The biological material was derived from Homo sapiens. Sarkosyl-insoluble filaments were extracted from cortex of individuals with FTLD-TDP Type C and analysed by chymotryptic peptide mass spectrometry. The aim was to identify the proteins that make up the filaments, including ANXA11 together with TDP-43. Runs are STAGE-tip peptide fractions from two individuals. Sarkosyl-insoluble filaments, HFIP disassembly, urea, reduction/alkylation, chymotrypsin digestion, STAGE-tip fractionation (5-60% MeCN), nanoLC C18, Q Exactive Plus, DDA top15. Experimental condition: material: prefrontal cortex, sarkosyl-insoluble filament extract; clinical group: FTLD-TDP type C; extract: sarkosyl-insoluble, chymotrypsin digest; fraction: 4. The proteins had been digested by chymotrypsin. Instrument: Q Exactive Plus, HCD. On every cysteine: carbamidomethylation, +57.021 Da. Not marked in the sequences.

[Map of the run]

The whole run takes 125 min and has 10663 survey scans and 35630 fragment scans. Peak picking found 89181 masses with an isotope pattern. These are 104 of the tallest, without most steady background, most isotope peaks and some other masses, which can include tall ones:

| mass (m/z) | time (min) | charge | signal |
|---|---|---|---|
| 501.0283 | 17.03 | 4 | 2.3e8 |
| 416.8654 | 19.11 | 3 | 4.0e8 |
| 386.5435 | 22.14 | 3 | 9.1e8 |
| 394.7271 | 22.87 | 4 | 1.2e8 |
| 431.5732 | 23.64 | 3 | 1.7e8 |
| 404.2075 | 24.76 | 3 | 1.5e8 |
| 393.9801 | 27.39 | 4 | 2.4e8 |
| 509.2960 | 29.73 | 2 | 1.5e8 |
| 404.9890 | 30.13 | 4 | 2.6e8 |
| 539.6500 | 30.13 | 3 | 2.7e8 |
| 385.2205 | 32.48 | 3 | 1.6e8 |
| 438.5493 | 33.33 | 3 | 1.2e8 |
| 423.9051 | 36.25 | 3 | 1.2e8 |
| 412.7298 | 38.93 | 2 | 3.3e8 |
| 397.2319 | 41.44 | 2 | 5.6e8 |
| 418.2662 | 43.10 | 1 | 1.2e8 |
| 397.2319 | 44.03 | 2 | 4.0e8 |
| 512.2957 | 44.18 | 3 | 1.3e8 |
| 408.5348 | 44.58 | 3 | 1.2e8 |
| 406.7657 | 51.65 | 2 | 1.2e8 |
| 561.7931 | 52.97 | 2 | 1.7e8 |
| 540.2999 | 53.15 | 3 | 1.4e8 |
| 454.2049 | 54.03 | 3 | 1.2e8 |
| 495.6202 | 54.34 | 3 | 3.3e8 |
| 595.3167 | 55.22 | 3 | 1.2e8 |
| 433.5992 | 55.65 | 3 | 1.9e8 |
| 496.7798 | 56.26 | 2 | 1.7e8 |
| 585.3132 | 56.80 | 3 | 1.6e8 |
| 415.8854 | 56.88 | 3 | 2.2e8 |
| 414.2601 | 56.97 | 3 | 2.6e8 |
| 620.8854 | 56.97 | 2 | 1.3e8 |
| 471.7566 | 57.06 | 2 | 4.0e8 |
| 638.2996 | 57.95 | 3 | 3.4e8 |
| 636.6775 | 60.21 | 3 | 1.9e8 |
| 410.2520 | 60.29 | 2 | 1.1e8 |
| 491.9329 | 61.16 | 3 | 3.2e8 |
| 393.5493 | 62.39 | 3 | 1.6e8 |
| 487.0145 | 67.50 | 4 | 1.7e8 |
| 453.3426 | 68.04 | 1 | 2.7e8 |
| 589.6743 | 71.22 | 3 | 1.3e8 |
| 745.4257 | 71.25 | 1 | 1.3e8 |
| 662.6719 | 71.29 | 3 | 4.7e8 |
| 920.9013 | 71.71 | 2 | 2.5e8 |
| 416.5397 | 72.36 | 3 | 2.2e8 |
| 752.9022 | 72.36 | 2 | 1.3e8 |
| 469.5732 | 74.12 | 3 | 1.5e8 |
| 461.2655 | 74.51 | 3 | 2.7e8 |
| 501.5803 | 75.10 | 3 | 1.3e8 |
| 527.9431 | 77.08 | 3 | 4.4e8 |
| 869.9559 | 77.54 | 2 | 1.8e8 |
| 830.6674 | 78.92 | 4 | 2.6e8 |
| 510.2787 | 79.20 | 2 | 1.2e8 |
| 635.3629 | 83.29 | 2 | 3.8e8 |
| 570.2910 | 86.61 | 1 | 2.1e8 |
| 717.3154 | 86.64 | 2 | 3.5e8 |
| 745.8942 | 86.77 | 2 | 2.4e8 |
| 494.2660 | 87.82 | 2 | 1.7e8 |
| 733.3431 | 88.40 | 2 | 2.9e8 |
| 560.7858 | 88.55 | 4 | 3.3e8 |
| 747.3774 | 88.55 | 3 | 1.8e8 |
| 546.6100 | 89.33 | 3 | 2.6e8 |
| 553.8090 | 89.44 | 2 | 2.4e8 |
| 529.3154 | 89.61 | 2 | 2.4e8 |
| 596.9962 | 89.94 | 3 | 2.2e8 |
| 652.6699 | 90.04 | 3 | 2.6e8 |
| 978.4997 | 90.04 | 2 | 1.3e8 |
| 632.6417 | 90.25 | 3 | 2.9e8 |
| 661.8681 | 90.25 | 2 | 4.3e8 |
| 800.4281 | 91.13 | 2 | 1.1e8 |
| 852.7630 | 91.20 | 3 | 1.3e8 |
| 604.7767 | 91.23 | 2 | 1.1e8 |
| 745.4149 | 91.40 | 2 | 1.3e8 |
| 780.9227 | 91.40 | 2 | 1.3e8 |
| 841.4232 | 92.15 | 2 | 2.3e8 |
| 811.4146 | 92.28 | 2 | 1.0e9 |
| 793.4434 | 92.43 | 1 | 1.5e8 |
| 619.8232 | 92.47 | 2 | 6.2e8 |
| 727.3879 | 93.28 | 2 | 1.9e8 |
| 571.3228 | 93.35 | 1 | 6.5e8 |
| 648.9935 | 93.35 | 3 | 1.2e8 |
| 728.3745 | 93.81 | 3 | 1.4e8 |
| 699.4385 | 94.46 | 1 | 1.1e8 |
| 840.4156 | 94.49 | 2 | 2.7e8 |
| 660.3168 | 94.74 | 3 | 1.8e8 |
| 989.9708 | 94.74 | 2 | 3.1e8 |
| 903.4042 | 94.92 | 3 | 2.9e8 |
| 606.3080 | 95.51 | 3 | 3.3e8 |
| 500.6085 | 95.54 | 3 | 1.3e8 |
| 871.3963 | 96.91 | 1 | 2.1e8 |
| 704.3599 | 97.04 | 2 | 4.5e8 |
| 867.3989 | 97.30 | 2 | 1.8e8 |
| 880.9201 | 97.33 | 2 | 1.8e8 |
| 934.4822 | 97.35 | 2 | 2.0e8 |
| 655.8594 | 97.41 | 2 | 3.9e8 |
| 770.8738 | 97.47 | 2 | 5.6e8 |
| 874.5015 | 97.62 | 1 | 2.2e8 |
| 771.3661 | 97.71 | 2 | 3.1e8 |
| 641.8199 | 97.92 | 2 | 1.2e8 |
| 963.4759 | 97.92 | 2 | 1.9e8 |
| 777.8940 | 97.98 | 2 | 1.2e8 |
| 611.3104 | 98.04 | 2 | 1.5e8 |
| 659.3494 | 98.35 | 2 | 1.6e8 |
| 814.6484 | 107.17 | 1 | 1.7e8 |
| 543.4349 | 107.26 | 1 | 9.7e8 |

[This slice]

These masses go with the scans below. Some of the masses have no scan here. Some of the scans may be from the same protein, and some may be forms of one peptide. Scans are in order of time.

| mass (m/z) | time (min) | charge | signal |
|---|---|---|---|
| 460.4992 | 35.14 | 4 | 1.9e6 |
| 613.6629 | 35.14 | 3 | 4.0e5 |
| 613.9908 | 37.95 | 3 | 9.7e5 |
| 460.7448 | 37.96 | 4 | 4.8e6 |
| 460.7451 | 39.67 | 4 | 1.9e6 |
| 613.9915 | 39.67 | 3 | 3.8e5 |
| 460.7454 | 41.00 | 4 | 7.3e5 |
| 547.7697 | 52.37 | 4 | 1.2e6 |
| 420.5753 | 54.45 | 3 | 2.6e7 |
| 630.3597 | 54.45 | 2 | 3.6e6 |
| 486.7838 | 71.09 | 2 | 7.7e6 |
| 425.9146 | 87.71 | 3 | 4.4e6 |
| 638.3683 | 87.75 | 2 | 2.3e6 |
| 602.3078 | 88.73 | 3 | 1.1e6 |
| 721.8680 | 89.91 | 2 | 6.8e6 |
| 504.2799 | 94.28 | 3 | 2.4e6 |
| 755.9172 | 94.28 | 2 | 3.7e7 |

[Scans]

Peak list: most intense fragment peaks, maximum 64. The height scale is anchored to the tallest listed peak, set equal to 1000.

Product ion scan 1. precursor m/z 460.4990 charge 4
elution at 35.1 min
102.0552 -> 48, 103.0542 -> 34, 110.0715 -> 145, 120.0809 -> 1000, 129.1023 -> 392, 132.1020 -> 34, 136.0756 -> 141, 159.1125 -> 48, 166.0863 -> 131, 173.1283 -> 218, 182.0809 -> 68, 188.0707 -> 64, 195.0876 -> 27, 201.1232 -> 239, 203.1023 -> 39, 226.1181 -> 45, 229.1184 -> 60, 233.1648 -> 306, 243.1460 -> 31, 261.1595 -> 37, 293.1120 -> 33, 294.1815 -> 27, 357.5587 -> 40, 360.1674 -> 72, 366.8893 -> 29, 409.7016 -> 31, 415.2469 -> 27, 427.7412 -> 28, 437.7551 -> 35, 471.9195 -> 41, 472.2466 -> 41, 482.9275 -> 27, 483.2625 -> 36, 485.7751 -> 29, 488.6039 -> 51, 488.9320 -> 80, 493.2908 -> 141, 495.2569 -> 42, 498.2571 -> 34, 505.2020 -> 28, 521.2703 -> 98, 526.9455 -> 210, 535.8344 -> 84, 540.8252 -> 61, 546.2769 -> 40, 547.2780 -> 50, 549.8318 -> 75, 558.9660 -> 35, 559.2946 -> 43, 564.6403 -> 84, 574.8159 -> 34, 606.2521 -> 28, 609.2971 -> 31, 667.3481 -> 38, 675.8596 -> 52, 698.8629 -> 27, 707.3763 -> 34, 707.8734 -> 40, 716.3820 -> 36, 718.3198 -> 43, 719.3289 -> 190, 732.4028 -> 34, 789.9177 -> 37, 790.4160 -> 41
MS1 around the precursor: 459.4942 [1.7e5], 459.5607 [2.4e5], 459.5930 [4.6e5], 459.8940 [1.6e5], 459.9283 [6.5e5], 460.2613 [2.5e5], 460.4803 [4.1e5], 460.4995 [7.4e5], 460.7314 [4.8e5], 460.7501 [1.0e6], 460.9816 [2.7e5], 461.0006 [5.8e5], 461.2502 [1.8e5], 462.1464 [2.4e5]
Peptide call: FIDLNKKENKNSNKF (99%)
From: Phytanoyl-CoA hydroxylase-interacting protein (PHYHIP, Q92561) (or a close relative)
Labelled peaks:
m/z 166.0863: y1 +F
m/z 294.1815: y2 +K
m/z 495.2569: y4 +SN
m/z 609.2971: y5 +N
m/z 675.8596: y11²⁺
m/z 732.4028: y12²⁺ +L
m/z 488.6039: y12³⁺
m/z 789.9177: y13²⁺ +D
m/z 526.9455: y13³⁺
m/z 564.6403: y14³⁺ +I
m/z 261.1595: b2 +FI
m/z 716.3820: b12²⁺
m/z 546.2769: y9-NH3²⁺
m/z 667.3481: y11-NH3²⁺
m/z 243.1460: b2-H2O
m/z 485.7751: b8-H2O²⁺
m/z 707.3763: b12-H2O²⁺
m/z 707.8734: b12-NH3²⁺
m/z 233.1648: a2
m/z 201.1232: ID-CO internal
m/z 229.1184: ID internal
m/z 102.0552: imm(E)
m/z 120.0809: imm(F)
m/z 790.4160: y13²⁺ 13C

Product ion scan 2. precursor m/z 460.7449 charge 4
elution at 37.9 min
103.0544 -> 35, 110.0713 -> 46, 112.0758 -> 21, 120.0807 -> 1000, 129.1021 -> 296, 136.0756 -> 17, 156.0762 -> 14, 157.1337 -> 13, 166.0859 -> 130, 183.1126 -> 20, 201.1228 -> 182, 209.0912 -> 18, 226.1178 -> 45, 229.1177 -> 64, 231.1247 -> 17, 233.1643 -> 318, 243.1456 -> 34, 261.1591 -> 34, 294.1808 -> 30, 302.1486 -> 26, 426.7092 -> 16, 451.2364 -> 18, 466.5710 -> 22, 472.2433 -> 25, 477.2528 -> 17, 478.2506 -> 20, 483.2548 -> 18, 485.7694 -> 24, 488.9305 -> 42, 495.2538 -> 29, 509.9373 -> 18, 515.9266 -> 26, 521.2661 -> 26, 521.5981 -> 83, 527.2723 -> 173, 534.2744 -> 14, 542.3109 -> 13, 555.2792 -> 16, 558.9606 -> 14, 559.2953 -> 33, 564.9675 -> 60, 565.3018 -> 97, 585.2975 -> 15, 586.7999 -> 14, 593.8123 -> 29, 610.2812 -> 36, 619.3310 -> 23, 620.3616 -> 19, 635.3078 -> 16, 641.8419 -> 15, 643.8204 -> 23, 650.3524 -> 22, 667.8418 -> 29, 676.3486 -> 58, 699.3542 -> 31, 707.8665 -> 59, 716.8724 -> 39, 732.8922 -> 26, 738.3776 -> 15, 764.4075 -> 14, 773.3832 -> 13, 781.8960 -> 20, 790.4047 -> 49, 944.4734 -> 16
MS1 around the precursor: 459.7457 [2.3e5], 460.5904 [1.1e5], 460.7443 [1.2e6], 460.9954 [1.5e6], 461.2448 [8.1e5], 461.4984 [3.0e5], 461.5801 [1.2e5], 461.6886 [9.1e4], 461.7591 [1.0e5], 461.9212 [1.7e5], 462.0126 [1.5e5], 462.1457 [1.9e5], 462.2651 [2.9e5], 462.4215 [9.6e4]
Compared with scan 1, this peptide measures about 0.98 Da heavier. Shared peaks include scan 1's b2, y1, y2 and y4. Shifted by that mass, divided by the ion's charge: scan 1's b12²⁺ to 716.8724, y5 to 610.2812, y11²⁺ to 676.3486, y12²⁺ to 732.8922, y12³⁺ to 488.9305.
Peptide call: FIDLNKKENKN[Deamidated]SNKF (95%)
From: Phytanoyl-CoA hydroxylase-interacting protein (PHYHIP, Q92561) (or a close relative)
Labelled peaks:
m/z 166.0859: y1 +F
m/z 294.1808: y2 +K
m/z 495.2538: y4 +SN
m/z 610.2812: y5 +N[Deamidated]
m/z 738.3776: y6 +K
m/z 426.7092: y7²⁺ +N
m/z 555.2792: y9²⁺ +KE
m/z 619.3310: y10²⁺ +K
m/z 676.3486: y11²⁺ +N
m/z 451.2364: y11³⁺
m/z 732.8922: y12²⁺ +L
m/z 488.9305: y12³⁺
m/z 790.4047: y13²⁺ +D
m/z 527.2723: y13³⁺
m/z 564.9675: y14³⁺ +I
m/z 261.1591: b2 +FI
m/z 716.8724: b12²⁺
m/z 478.2506: b12³⁺
m/z 558.9606: b14³⁺ +NK
m/z 667.8418: y11-NH3²⁺
m/z 781.8960: y13-NH3²⁺
m/z 243.1456: b2-H2O
m/z 585.2975: b5-H2O
m/z 485.7694: b8-H2O²⁺
m/z 707.8665: b12-H2O²⁺
m/z 233.1643: a2
m/z 201.1228: ID-CO internal
m/z 229.1177: ID internal
m/z 120.0807: imm(F)
m/z 565.3018: y14³⁺ 13C

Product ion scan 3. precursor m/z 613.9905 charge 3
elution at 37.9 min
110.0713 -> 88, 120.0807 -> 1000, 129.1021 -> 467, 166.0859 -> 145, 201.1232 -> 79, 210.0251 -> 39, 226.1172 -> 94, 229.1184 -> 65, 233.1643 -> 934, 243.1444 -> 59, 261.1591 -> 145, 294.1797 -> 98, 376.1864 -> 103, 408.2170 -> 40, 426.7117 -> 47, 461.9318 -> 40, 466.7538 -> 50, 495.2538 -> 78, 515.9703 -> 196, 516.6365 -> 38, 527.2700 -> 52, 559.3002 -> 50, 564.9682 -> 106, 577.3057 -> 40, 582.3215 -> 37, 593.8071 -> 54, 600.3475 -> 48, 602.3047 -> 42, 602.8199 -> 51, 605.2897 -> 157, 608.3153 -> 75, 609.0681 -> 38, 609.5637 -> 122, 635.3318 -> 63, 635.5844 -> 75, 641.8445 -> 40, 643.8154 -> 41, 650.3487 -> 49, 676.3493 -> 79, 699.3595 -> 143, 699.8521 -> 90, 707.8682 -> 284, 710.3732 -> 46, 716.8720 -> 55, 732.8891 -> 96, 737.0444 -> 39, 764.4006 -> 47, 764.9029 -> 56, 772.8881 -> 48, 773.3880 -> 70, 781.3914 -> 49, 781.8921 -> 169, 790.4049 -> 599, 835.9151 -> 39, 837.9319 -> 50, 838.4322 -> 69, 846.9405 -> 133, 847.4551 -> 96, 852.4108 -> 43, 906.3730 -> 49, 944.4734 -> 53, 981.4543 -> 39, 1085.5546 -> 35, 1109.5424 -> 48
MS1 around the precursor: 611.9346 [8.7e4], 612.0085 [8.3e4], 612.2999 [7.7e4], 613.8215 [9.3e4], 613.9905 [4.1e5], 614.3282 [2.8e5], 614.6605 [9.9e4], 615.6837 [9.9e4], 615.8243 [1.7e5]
Same neutral mass as scan 2, in a different charge state and at about the same time. The peaks in common include that scan's y2, y4, y7²⁺, y11²⁺, y12²⁺, y13²⁺, y13³⁺ and y14³⁺.
Peptide call: FIDLNKKENKN[Deamidated]SNKF (65%) / FIDLNKKEN[Deamidated]KNSNKF (35%)
From: Phytanoyl-CoA hydroxylase-interacting protein (PHYHIP, Q92561) (or a close relative)
Labelled peaks under the best match:
m/z 166.0859: y1 +F
m/z 294.1797: y2 +K
m/z 408.2170: y3 +N
m/z 495.2538: y4 +S
m/z 852.4108: y7 +NKN[Deamidated]
m/z 426.7117: y7²⁺
m/z 981.4543: y8 +E
m/z 1109.5424: y9 +K
m/z 676.3493: y11²⁺ +NK
m/z 732.8891: y12²⁺ +L
m/z 790.4049: y13²⁺ +D
m/z 527.2700: y13³⁺
m/z 846.9405: y14²⁺ +I
m/z 564.9682: y14³⁺
m/z 261.1591: b2 +FI
m/z 376.1864: b3 +D
m/z 716.8720: b12²⁺
m/z 837.9319: b14²⁺ +NK
m/z 781.3914: y13-H2O²⁺
m/z 781.8921: y13-NH3²⁺
m/z 838.4322: y14-NH3²⁺
m/z 243.1444: b2-H2O
m/z 1085.5546: b9-NH3
m/z 707.8682: b12-H2O²⁺
m/z 764.9029: b13-H2O²⁺
m/z 233.1643: a2
m/z 608.3153: prec-NH3³⁺
m/z 201.1232: ID-CO internal
m/z 229.1184: ID internal
m/z 120.0807: imm(F)

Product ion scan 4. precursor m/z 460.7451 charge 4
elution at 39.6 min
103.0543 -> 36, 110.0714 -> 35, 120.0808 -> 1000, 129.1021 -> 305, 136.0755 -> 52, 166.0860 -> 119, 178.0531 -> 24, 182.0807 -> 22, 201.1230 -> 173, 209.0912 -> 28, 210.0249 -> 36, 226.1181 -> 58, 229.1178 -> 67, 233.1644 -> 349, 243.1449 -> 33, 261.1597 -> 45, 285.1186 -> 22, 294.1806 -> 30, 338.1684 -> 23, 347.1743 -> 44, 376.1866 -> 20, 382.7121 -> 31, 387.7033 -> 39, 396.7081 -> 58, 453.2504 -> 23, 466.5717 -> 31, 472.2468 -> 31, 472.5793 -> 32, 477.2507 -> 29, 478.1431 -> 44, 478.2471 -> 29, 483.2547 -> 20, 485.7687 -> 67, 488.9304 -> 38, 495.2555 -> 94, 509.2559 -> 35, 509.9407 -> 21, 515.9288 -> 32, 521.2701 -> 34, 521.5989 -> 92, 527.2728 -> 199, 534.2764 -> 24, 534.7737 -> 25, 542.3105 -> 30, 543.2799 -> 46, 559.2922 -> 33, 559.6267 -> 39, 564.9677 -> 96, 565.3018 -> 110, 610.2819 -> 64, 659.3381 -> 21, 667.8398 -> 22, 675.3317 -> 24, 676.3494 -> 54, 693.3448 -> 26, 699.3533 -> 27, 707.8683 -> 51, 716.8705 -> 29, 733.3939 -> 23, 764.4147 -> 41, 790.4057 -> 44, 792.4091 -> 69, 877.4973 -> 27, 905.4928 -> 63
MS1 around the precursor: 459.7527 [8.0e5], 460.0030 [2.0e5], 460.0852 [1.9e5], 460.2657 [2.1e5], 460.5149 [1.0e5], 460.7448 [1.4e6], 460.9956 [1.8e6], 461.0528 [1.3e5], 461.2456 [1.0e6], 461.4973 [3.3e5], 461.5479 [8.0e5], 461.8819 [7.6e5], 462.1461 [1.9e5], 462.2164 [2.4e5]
The same precursor as scan 2, but 2 min later. The peaks in common include that scan's y2, y4, y5, y11²⁺, y12³⁺, y13²⁺, y13³⁺ and y14³⁺.
Peptide call: FIDLNKKENKN[Deamidated]SNKF (95%)
From: Phytanoyl-CoA hydroxylase-interacting protein (PHYHIP, Q92561) (or a close relative)
Labelled peaks:
m/z 166.0860: y1 +F
m/z 294.1806: y2 +K
m/z 495.2555: y4 +SN
m/z 610.2819: y5 +N[Deamidated]
m/z 676.3494: y11²⁺
m/z 488.9304: y12³⁺ +L
m/z 790.4057: y13²⁺ +D
m/z 527.2728: y13³⁺
m/z 564.9677: y14³⁺ +I
m/z 261.1597: b2 +FI
m/z 376.1866: b3 +D
m/z 716.8705: b12²⁺
m/z 478.2471: b12³⁺
m/z 667.8398: y11-NH3²⁺
m/z 485.7687: b8-H2O²⁺
m/z 543.2799: b9-NH3²⁺
m/z 707.8683: b12-H2O²⁺
m/z 233.1644: a2
m/z 201.1230: ID-CO internal
m/z 229.1178: ID internal
m/z 243.1449: NK internal
m/z 120.0808: imm(F)
m/z 565.3018: y14³⁺ 13C

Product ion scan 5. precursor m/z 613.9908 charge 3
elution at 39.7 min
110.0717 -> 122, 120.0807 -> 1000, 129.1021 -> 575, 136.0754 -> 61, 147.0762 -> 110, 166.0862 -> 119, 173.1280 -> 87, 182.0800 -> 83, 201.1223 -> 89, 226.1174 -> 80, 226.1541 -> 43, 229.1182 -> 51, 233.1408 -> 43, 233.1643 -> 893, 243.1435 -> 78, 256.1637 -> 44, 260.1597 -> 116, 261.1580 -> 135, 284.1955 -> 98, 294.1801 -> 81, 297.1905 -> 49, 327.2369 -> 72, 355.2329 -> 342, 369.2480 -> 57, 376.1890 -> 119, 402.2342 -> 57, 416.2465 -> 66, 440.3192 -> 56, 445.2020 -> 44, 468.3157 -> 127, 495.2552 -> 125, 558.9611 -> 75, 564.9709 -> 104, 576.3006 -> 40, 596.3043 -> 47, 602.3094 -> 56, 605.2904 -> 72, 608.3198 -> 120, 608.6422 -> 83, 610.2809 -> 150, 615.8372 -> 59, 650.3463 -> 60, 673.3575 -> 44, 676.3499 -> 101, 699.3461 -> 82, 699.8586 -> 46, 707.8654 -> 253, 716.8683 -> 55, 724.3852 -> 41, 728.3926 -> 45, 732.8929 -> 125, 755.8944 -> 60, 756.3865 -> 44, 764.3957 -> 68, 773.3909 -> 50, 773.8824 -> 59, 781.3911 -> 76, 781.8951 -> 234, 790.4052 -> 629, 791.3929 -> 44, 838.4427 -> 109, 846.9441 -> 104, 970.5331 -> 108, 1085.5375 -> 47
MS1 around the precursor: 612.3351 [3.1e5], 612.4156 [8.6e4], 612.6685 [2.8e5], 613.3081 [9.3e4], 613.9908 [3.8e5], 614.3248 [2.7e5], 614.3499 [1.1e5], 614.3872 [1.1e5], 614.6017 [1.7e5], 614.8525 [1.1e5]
The same neutral mass as scan 2, in a different charge state, but 2 min later. Recurring here: that scan's y1, y2, y4, y5, y11²⁺, y12²⁺, y13²⁺ and y14³⁺.
Peptide call: FIDLNKKENKN[Deamidated]SNKF (98%)
From: Phytanoyl-CoA hydroxylase-interacting protein (PHYHIP, Q92561) (or a close relative)
Labelled peaks:
m/z 166.0862: y1 +F
m/z 294.1801: y2 +K
m/z 495.2552: y4 +SN
m/z 610.2809: y5 +N[Deamidated]
m/z 676.3499: y11²⁺
m/z 732.8929: y12²⁺ +L
m/z 790.4052: y13²⁺ +D
m/z 846.9441: y14²⁺ +I
m/z 564.9709: y14³⁺
m/z 261.1580: b2 +FI
m/z 376.1890: b3 +D
m/z 615.8372: b10²⁺
m/z 673.3575: b11²⁺ +N[Deamidated]
m/z 716.8683: b12²⁺ +S
m/z 773.8824: b13²⁺ +N
m/z 724.3852: y12-NH3²⁺
m/z 781.3911: y13-H2O²⁺
m/z 781.8951: y13-NH3²⁺
m/z 838.4427: y14-NH3²⁺
m/z 970.5331: b8-H2O
m/z 707.8654: b12-H2O²⁺
m/z 233.1643: a2
m/z 608.3198: prec-NH3³⁺
m/z 201.1223: ID-CO internal
m/z 229.1182: ID internal
m/z 243.1435: NK internal
m/z 445.2020: NKN[Deamidated]S internal
m/z 120.0807: imm(F)

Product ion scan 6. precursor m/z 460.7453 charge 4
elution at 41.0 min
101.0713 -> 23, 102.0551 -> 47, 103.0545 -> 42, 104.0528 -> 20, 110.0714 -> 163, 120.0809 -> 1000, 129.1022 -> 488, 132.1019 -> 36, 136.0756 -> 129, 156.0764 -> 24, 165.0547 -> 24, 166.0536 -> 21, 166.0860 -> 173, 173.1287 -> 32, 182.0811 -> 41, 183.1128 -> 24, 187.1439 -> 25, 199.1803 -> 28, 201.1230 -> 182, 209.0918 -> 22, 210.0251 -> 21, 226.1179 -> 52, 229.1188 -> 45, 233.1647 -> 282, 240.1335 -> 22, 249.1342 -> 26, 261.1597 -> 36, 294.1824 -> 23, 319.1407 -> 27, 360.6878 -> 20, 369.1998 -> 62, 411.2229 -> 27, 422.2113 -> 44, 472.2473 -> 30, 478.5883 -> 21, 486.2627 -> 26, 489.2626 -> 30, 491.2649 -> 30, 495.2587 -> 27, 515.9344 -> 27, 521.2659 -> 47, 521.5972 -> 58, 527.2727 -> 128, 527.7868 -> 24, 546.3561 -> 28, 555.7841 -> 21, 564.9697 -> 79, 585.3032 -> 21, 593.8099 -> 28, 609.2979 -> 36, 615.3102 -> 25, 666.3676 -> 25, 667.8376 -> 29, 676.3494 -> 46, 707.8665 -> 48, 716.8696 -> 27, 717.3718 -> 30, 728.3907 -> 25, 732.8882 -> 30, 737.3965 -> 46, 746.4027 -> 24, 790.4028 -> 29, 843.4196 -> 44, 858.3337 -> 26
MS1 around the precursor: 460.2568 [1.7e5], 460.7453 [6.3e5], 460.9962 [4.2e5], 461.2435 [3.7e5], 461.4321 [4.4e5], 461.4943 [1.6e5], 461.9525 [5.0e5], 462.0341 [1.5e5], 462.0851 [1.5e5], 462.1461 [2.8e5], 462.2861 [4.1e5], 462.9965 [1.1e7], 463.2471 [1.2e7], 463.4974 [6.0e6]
Same precursor as scan 4. A modification may sit on another residue here, which would move the fragments between the two sites. Shared peaks include scan 4's b12²⁺, y1, y2, y4, y11²⁺, y13²⁺, y13³⁺ and y14³⁺.
Peptide call: FIDLNKKEN[Deamidated]KNSNKF (65%) / FIDLN[Deamidated]KKENKNSNKF (30%)
From: Phytanoyl-CoA hydroxylase-interacting protein (PHYHIP, Q92561) (or a close relative)
Labelled peaks under the best match:
m/z 166.0860: y1 +F
m/z 294.1824: y2 +K
m/z 495.2587: y4 +SN
m/z 609.2979: y5 +N
m/z 737.3965: y6 +K
m/z 369.1998: y6²⁺
m/z 676.3494: y11²⁺
m/z 732.8882: y12²⁺ +L
m/z 790.4028: y13²⁺ +D
m/z 527.2727: y13³⁺
m/z 564.9697: y14³⁺ +I
m/z 261.1597: b2 +FI
m/z 489.2626: b4 +DL
m/z 411.2229: b10³⁺
m/z 716.8696: b12²⁺ +NS
m/z 360.6878: y6-NH3²⁺
m/z 667.8376: y11-NH3²⁺
m/z 585.3032: b5-H2O
m/z 486.2627: b8-NH3²⁺
m/z 707.8665: b12-H2O²⁺
m/z 233.1647: a2
m/z 201.1230: ID-CO internal
m/z 229.1188: ID internal
m/z 102.0551: imm(E)
m/z 120.0809: imm(F)
m/z 717.3718: b12²⁺ 13C

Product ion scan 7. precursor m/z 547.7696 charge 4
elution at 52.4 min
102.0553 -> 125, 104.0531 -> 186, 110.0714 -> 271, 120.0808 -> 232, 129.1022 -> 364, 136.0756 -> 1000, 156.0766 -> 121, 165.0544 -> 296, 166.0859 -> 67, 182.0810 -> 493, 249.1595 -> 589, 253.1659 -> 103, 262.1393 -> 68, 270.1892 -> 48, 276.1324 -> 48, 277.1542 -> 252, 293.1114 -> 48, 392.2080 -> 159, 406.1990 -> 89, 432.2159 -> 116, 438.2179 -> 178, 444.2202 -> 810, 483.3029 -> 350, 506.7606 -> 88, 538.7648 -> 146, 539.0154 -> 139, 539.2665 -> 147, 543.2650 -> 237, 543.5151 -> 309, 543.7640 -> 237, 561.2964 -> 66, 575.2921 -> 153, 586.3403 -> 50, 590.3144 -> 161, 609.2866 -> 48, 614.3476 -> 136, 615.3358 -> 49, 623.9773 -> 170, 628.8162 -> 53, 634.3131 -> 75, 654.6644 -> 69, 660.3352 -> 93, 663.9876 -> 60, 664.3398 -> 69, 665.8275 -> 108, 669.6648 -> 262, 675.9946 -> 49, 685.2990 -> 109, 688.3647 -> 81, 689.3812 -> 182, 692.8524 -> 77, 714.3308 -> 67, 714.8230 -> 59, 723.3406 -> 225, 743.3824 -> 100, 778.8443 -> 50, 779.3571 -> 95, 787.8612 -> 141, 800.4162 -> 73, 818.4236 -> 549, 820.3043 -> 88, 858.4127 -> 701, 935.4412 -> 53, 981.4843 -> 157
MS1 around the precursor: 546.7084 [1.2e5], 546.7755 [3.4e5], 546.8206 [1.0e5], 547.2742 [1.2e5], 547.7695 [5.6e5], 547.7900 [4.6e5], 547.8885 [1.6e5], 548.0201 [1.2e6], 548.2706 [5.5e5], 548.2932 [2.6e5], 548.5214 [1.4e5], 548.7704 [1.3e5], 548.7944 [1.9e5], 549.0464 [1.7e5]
Peptide call: none found

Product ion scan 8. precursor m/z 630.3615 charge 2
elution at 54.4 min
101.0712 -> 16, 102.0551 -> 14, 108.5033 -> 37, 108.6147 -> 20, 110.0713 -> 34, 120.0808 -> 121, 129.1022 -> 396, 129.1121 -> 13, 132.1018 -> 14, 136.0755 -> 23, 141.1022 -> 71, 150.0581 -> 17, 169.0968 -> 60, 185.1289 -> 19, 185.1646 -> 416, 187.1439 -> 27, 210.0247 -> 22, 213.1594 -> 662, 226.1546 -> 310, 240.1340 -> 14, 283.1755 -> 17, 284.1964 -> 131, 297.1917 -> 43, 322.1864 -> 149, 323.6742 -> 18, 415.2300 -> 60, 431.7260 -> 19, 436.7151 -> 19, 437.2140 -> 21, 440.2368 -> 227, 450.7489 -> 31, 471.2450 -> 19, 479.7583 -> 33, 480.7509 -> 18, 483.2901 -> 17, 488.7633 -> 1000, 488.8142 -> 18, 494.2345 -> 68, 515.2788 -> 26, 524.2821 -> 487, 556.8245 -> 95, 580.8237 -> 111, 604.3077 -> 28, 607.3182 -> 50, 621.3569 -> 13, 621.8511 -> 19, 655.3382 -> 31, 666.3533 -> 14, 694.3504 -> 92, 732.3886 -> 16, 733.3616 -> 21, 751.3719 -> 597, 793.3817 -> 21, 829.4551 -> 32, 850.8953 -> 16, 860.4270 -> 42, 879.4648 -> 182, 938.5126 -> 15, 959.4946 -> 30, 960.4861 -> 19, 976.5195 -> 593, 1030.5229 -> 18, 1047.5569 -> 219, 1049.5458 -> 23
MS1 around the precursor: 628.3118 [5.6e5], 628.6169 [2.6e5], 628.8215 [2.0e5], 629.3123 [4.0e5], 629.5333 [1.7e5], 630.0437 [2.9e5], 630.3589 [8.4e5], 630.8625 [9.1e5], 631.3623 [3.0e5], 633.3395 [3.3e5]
Peptide call: VLAPKGSLGDRF (90%)
From: Phytanoyl-CoA hydroxylase-interacting protein (PHYHIP, Q92561)
Labelled peaks:
m/z 322.1864: y2 +RF
m/z 437.2140: y3 +D
m/z 494.2345: y4 +G
m/z 607.3182: y5 +L
m/z 694.3504: y6 +S
m/z 751.3719: y7 +G
m/z 879.4648: y8 +K
m/z 440.2368: y8²⁺
m/z 976.5195: y9 +P
m/z 488.7633: y9²⁺
m/z 1047.5569: y10 +A
m/z 524.2821: y10²⁺
m/z 580.8237: y11²⁺ +L
m/z 213.1594: b2 +VL
m/z 284.1964: b3 +A
m/z 733.3616: y7-H2O
m/z 431.7260: y8-NH3²⁺
m/z 959.4946: y9-NH3
m/z 479.7583: y9-H2O²⁺
m/z 1030.5229: y10-NH3
m/z 515.2788: y10-H2O²⁺
m/z 185.1646: a2
m/z 621.3569: prec-H2O²⁺
m/z 141.1022: AP-CO internal
m/z 169.0968: AP internal
m/z 185.1289: LA internal
m/z 226.1546: PK internal
m/z 283.1755: PKG internal
m/z 297.1917: APK internal
m/z 483.2901: PKGSL internal
m/z 120.0808: imm(F)
m/z 129.1121: imm(R)

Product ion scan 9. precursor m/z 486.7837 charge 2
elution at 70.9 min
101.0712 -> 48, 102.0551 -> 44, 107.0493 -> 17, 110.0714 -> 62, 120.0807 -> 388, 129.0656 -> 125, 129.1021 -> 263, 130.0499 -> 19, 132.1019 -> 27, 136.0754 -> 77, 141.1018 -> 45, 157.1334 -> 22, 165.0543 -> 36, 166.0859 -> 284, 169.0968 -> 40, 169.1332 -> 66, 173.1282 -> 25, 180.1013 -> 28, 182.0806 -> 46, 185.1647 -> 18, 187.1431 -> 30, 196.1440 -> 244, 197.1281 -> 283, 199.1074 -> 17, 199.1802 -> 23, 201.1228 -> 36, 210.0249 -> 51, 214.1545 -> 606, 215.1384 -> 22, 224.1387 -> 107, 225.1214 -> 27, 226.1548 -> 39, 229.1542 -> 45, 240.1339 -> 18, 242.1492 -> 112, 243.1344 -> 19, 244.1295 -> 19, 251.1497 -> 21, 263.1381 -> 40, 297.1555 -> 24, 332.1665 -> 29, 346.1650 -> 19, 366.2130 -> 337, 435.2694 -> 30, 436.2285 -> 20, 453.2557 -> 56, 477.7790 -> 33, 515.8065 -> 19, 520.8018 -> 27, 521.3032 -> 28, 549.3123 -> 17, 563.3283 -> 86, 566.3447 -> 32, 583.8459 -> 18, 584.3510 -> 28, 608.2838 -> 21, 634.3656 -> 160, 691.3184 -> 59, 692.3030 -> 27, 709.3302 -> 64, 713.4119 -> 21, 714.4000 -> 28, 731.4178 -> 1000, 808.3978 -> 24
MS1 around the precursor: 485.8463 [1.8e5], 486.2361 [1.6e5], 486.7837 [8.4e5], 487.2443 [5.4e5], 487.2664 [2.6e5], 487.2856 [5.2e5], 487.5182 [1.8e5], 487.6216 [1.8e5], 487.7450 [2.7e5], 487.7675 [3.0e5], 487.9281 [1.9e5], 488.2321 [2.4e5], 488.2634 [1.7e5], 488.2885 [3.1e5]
Peptide call: QIPAQRLF (95%)
From: Phytanoyl-CoA hydroxylase-interacting protein (PHYHIP, Q92561)
Labelled peaks:
m/z 166.0859: y1 +F
m/z 435.2694: y3 +RL
m/z 563.3283: y4 +Q
m/z 634.3656: y5 +A
m/z 731.4178: y6 +P
m/z 366.2130: y6²⁺
m/z 242.1492: b2 +QI
m/z 224.1387: b2-H2O
m/z 225.1214: b2-NH3
m/z 101.0712: a1
m/z 214.1545: a2
m/z 477.7790: prec-H2O²⁺
m/z 141.1018: PA-CO internal
m/z 169.0968: PA internal
m/z 297.1555: PAQ internal
m/z 453.2557: PAQR internal
m/z 120.0807: imm(F)

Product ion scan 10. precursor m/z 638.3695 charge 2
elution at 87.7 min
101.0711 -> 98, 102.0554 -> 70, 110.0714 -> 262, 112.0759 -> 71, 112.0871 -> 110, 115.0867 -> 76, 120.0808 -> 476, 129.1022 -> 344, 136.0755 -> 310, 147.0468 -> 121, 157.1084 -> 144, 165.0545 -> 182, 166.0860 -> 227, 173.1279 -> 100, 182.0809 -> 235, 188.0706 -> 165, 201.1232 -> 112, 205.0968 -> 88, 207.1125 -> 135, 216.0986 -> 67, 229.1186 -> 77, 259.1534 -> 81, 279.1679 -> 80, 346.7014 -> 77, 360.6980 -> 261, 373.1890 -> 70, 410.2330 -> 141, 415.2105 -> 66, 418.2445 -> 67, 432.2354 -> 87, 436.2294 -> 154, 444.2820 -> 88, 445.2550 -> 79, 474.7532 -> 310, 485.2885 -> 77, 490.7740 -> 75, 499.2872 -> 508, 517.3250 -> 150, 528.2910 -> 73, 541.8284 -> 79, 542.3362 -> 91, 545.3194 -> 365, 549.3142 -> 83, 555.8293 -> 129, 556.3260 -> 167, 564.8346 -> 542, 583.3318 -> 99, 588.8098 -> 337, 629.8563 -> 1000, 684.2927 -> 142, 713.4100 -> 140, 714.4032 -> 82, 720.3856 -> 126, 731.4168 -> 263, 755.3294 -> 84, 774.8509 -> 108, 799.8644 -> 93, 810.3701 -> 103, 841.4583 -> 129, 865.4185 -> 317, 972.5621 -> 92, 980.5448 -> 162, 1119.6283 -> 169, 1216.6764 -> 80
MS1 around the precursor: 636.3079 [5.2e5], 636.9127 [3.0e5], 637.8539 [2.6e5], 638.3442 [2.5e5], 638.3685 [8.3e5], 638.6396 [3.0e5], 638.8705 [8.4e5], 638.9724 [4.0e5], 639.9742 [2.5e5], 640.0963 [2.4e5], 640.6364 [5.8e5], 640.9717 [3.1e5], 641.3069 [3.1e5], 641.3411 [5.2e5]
Against scan 9, this peptide measures about 303.17 Da heavier. Recurring here: that scan's y1 and y6. Shifted by that mass: that scan's b2 to 545.3194 (b4 here).
Peptide call: RFQIPAQRLF (99%)
From: Phytanoyl-CoA hydroxylase-interacting protein (PHYHIP, Q92561)
Labelled peaks:
m/z 166.0860: y1 +F
m/z 279.1679: y2 +L
m/z 731.4168: y6
m/z 972.5621: y8 +QI
m/z 1119.6283: y9 +F
m/z 432.2354: b3 +RFQ
m/z 545.3194: b4 +I
m/z 713.4100: b6 +PA
m/z 841.4583: b7 +Q
m/z 499.2872: b8²⁺ +R
m/z 555.8293: b9²⁺ +L
m/z 418.2445: y3-NH3
m/z 415.2105: b3-NH3
m/z 528.2910: b4-NH3
m/z 980.5448: b8-NH3
m/z 490.7740: b8-NH3²⁺
m/z 517.3250: a4
m/z 629.8563: prec-NH3²⁺
m/z 101.0711: imm(Q)
m/z 112.0871: imm(R-NH3)
m/z 120.0808: imm(F)
m/z 556.3260: b9²⁺ 13C

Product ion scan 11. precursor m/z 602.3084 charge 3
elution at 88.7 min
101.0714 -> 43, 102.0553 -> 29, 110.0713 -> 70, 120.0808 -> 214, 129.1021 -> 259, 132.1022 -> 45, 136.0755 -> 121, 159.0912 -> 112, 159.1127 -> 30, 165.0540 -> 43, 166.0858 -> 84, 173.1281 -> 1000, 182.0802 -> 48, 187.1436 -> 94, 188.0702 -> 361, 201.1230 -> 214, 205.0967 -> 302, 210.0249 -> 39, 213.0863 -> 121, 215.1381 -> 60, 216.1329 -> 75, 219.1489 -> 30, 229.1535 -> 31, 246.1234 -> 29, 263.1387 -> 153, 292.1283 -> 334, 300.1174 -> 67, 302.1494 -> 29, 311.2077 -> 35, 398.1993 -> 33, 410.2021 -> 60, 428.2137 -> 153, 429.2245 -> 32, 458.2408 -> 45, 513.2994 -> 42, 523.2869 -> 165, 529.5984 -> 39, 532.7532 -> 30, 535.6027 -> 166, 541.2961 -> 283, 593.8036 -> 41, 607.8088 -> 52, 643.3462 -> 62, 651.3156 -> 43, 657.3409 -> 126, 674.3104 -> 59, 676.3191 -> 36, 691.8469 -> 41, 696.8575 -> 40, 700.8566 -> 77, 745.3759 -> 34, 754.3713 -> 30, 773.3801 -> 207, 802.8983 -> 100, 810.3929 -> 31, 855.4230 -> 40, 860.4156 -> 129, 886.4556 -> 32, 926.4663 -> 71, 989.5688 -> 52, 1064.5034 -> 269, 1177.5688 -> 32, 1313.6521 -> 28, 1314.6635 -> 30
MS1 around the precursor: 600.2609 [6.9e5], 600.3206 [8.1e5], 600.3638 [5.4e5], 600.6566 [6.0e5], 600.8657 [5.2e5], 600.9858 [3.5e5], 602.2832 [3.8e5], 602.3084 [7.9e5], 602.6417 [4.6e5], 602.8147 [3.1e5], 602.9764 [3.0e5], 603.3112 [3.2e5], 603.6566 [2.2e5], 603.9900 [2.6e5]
Peptide call: SLPDSKLPGDKEFVSW (99%)
From: 5'-AMP-activated protein kinase subunit beta-2 (PRKAB2, O43741)
Labelled peaks:
m/z 205.0967: y1 +W
m/z 292.1283: y2 +S
m/z 398.1993: y6²⁺
m/z 1064.5034: y9 +PGD
m/z 532.7532: y9²⁺
m/z 696.8575: y12²⁺ +SKL
m/z 754.3713: y13²⁺ +D
m/z 802.8983: y14²⁺ +P
m/z 535.6027: y14³⁺
m/z 201.1230: b2 +SL
m/z 745.3759: y13-H2O²⁺
m/z 173.1281: a2
m/z 213.0863: PD internal
m/z 216.1329: SK internal
m/z 300.1174: PDS internal
m/z 428.2137: PDSK internal
m/z 541.2961: PDSKL internal
m/z 674.3104: PGDKEF internal
m/z 102.0553: imm(E)
m/z 120.0808: imm(F)
m/z 159.0912: imm(W)

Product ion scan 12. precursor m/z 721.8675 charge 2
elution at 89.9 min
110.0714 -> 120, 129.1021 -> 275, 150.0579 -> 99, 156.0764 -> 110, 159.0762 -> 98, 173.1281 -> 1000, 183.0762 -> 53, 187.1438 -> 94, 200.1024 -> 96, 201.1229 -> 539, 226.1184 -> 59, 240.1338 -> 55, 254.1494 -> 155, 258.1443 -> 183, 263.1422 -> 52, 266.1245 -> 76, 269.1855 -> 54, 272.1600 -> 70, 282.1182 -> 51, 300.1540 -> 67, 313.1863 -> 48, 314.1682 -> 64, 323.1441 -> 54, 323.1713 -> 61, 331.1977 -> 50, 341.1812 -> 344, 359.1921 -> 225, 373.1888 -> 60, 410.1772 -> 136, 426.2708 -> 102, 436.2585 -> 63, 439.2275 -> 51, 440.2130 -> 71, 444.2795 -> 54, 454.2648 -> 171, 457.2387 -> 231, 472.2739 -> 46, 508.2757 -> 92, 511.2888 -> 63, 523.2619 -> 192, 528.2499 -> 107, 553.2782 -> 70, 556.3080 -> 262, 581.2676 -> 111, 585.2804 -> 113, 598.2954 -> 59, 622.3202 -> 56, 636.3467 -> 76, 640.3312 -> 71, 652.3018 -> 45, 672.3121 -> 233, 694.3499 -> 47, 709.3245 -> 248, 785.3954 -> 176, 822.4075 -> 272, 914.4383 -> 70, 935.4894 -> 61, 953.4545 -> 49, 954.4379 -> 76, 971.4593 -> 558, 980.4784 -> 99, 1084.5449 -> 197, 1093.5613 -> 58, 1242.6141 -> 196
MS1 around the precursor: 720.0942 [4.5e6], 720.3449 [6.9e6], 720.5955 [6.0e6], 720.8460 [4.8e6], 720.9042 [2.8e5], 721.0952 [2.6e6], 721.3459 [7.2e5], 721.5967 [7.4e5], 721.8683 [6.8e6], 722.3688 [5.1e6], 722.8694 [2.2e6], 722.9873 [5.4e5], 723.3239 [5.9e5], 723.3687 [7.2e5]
Peptide call: SLGTLGEISGHQLM (90%)
Labelled peaks:
m/z 150.0579: y1 +M
m/z 263.1422: y2 +L
m/z 585.2804: y5 +GHQ
m/z 672.3121: y6 +S
m/z 785.3954: y7 +I
m/z 914.4383: y8 +E
m/z 971.4593: y9 +G
m/z 1084.5449: y10 +L
m/z 1242.6141: y12 +GT
m/z 201.1229: b2 +SL
m/z 258.1443: b3 +G
m/z 359.1921: b4 +T
m/z 472.2739: b5 +L
m/z 373.1888: y3-H2O
m/z 953.4545: y9-H2O
m/z 954.4379: y9-NH3
m/z 240.1338: b3-H2O
m/z 341.1812: b4-H2O
m/z 454.2648: b5-H2O
m/z 511.2888: b6-H2O
m/z 640.3312: b7-H2O
m/z 173.1281: a2
m/z 331.1977: a4
m/z 444.2795: a5
m/z 159.0762: GT internal
m/z 254.1494: LGT-H2O internal
m/z 266.1245: HQ internal
m/z 272.1600: LGT internal
m/z 282.1182: SGH internal
m/z 300.1540: LGE internal
m/z 323.1441: GHQ internal
m/z 410.1772: SGHQ internal
m/z 110.0714: imm(H)

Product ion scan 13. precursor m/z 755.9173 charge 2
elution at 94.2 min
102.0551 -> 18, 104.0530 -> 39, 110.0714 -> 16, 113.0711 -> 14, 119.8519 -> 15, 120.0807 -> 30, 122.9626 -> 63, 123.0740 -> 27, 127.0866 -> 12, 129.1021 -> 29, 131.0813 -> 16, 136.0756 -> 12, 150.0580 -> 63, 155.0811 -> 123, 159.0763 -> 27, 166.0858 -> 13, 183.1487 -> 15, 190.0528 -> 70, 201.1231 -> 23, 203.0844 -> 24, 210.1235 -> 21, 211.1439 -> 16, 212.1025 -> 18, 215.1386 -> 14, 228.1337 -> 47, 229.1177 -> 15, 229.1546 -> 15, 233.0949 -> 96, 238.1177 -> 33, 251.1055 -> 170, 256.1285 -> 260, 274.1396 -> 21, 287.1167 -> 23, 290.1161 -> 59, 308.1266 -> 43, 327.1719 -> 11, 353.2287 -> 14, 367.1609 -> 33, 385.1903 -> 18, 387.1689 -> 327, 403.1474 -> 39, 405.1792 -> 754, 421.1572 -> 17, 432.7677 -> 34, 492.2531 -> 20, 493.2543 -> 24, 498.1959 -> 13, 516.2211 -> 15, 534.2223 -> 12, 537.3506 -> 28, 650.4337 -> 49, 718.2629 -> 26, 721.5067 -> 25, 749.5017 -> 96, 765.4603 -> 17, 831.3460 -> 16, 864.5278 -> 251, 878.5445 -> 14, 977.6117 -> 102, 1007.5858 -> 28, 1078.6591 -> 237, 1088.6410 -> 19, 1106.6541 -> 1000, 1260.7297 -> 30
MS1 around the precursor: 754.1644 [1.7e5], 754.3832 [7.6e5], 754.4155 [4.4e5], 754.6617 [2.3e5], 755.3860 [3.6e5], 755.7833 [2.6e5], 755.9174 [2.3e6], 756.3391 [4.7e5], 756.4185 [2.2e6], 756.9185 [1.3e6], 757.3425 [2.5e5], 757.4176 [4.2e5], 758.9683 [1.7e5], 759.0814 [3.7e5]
Peptide call: VPRAILVDLEPGTM (99%)
From: Tubulin beta-2A chain (TUBB2A, Q13885) (or a close relative)
Labelled peaks:
m/z 150.0580: y1 +M
m/z 251.1055: y2 +T
m/z 308.1266: y3 +G
m/z 405.1792: y4 +P
m/z 534.2223: y5 +E
m/z 353.2287: b3 +VPR
m/z 537.3506: b5 +AI
m/z 650.4337: b6 +L
m/z 749.5017: b7 +V
m/z 864.5278: b8 +D
m/z 432.7677: b8²⁺
m/z 977.6117: b9 +L
m/z 1106.6541: b10 +E
m/z 1260.7297: b12 +PG
m/z 233.0949: y2-H2O
m/z 290.1161: y3-H2O
m/z 387.1689: y4-H2O
m/z 1088.6410: b10-H2O
m/z 721.5067: a7
m/z 1078.6591: a10
m/z 127.0866: PG-CO internal
m/z 131.0813: GT-CO internal
m/z 155.0811: PG internal
m/z 159.0763: GT internal
m/z 201.1231: DL-CO internal
m/z 229.1177: DL internal
m/z 238.1177: PGT-H2O internal
m/z 256.1285: PGT internal
m/z 102.0551: imm(E)
m/z 104.0530: imm(M)

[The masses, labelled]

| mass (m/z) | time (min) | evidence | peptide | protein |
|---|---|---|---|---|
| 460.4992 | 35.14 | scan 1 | FIDLNKKENKNSNKF | PHYHIP (or a close relative) |
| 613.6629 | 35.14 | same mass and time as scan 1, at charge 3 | FIDLNKKENKNSNKF | PHYHIP (or a close relative) |
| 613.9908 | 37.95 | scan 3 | FIDLNKKENKN[Deamidated]SNKF (site uncertain) | PHYHIP (or a close relative) |
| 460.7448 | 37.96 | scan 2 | FIDLNKKENKN[Deamidated]SNKF | PHYHIP (or a close relative) |
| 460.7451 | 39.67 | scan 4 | FIDLNKKENKN[Deamidated]SNKF | PHYHIP (or a close relative) |
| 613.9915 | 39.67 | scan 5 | FIDLNKKENKN[Deamidated]SNKF | PHYHIP (or a close relative) |
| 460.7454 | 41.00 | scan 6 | FIDLNKKEN[Deamidated]KNSNKF (site uncertain) | PHYHIP (or a close relative) |
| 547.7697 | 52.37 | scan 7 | not assigned | - |
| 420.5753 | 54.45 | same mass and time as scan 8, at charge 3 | VLAPKGSLGDRF | PHYHIP |
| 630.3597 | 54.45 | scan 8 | VLAPKGSLGDRF | PHYHIP |
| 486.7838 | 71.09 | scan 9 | QIPAQRLF | PHYHIP |
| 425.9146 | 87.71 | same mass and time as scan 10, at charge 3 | RFQIPAQRLF | PHYHIP |
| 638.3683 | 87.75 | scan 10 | RFQIPAQRLF | PHYHIP |
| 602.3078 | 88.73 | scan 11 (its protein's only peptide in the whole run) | SLPDSKLPGDKEFVSW | PRKAB2 (rests on one peptide) |
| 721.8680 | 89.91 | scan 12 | SLGTLGEISGHQLM | - |
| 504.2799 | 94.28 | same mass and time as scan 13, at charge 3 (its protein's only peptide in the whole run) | VPRAILVDLEPGTM | TUBB2A (or a close relative) (rests on one peptide) |
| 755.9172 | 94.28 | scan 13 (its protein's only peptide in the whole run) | VPRAILVDLEPGTM | TUBB2A (or a close relative) (rests on one peptide) |

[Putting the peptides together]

- Scans 1, 2, 3, 4, 5, 6, 8, 9 and 10: 4 peptides of Phytanoyl-CoA hydroxylase-interacting protein (PHYHIP, Q92561). These scans cover residues 38-52, 205-214 and 238-249 of its 330 residues. 1 of the peptides could also come from a close relative.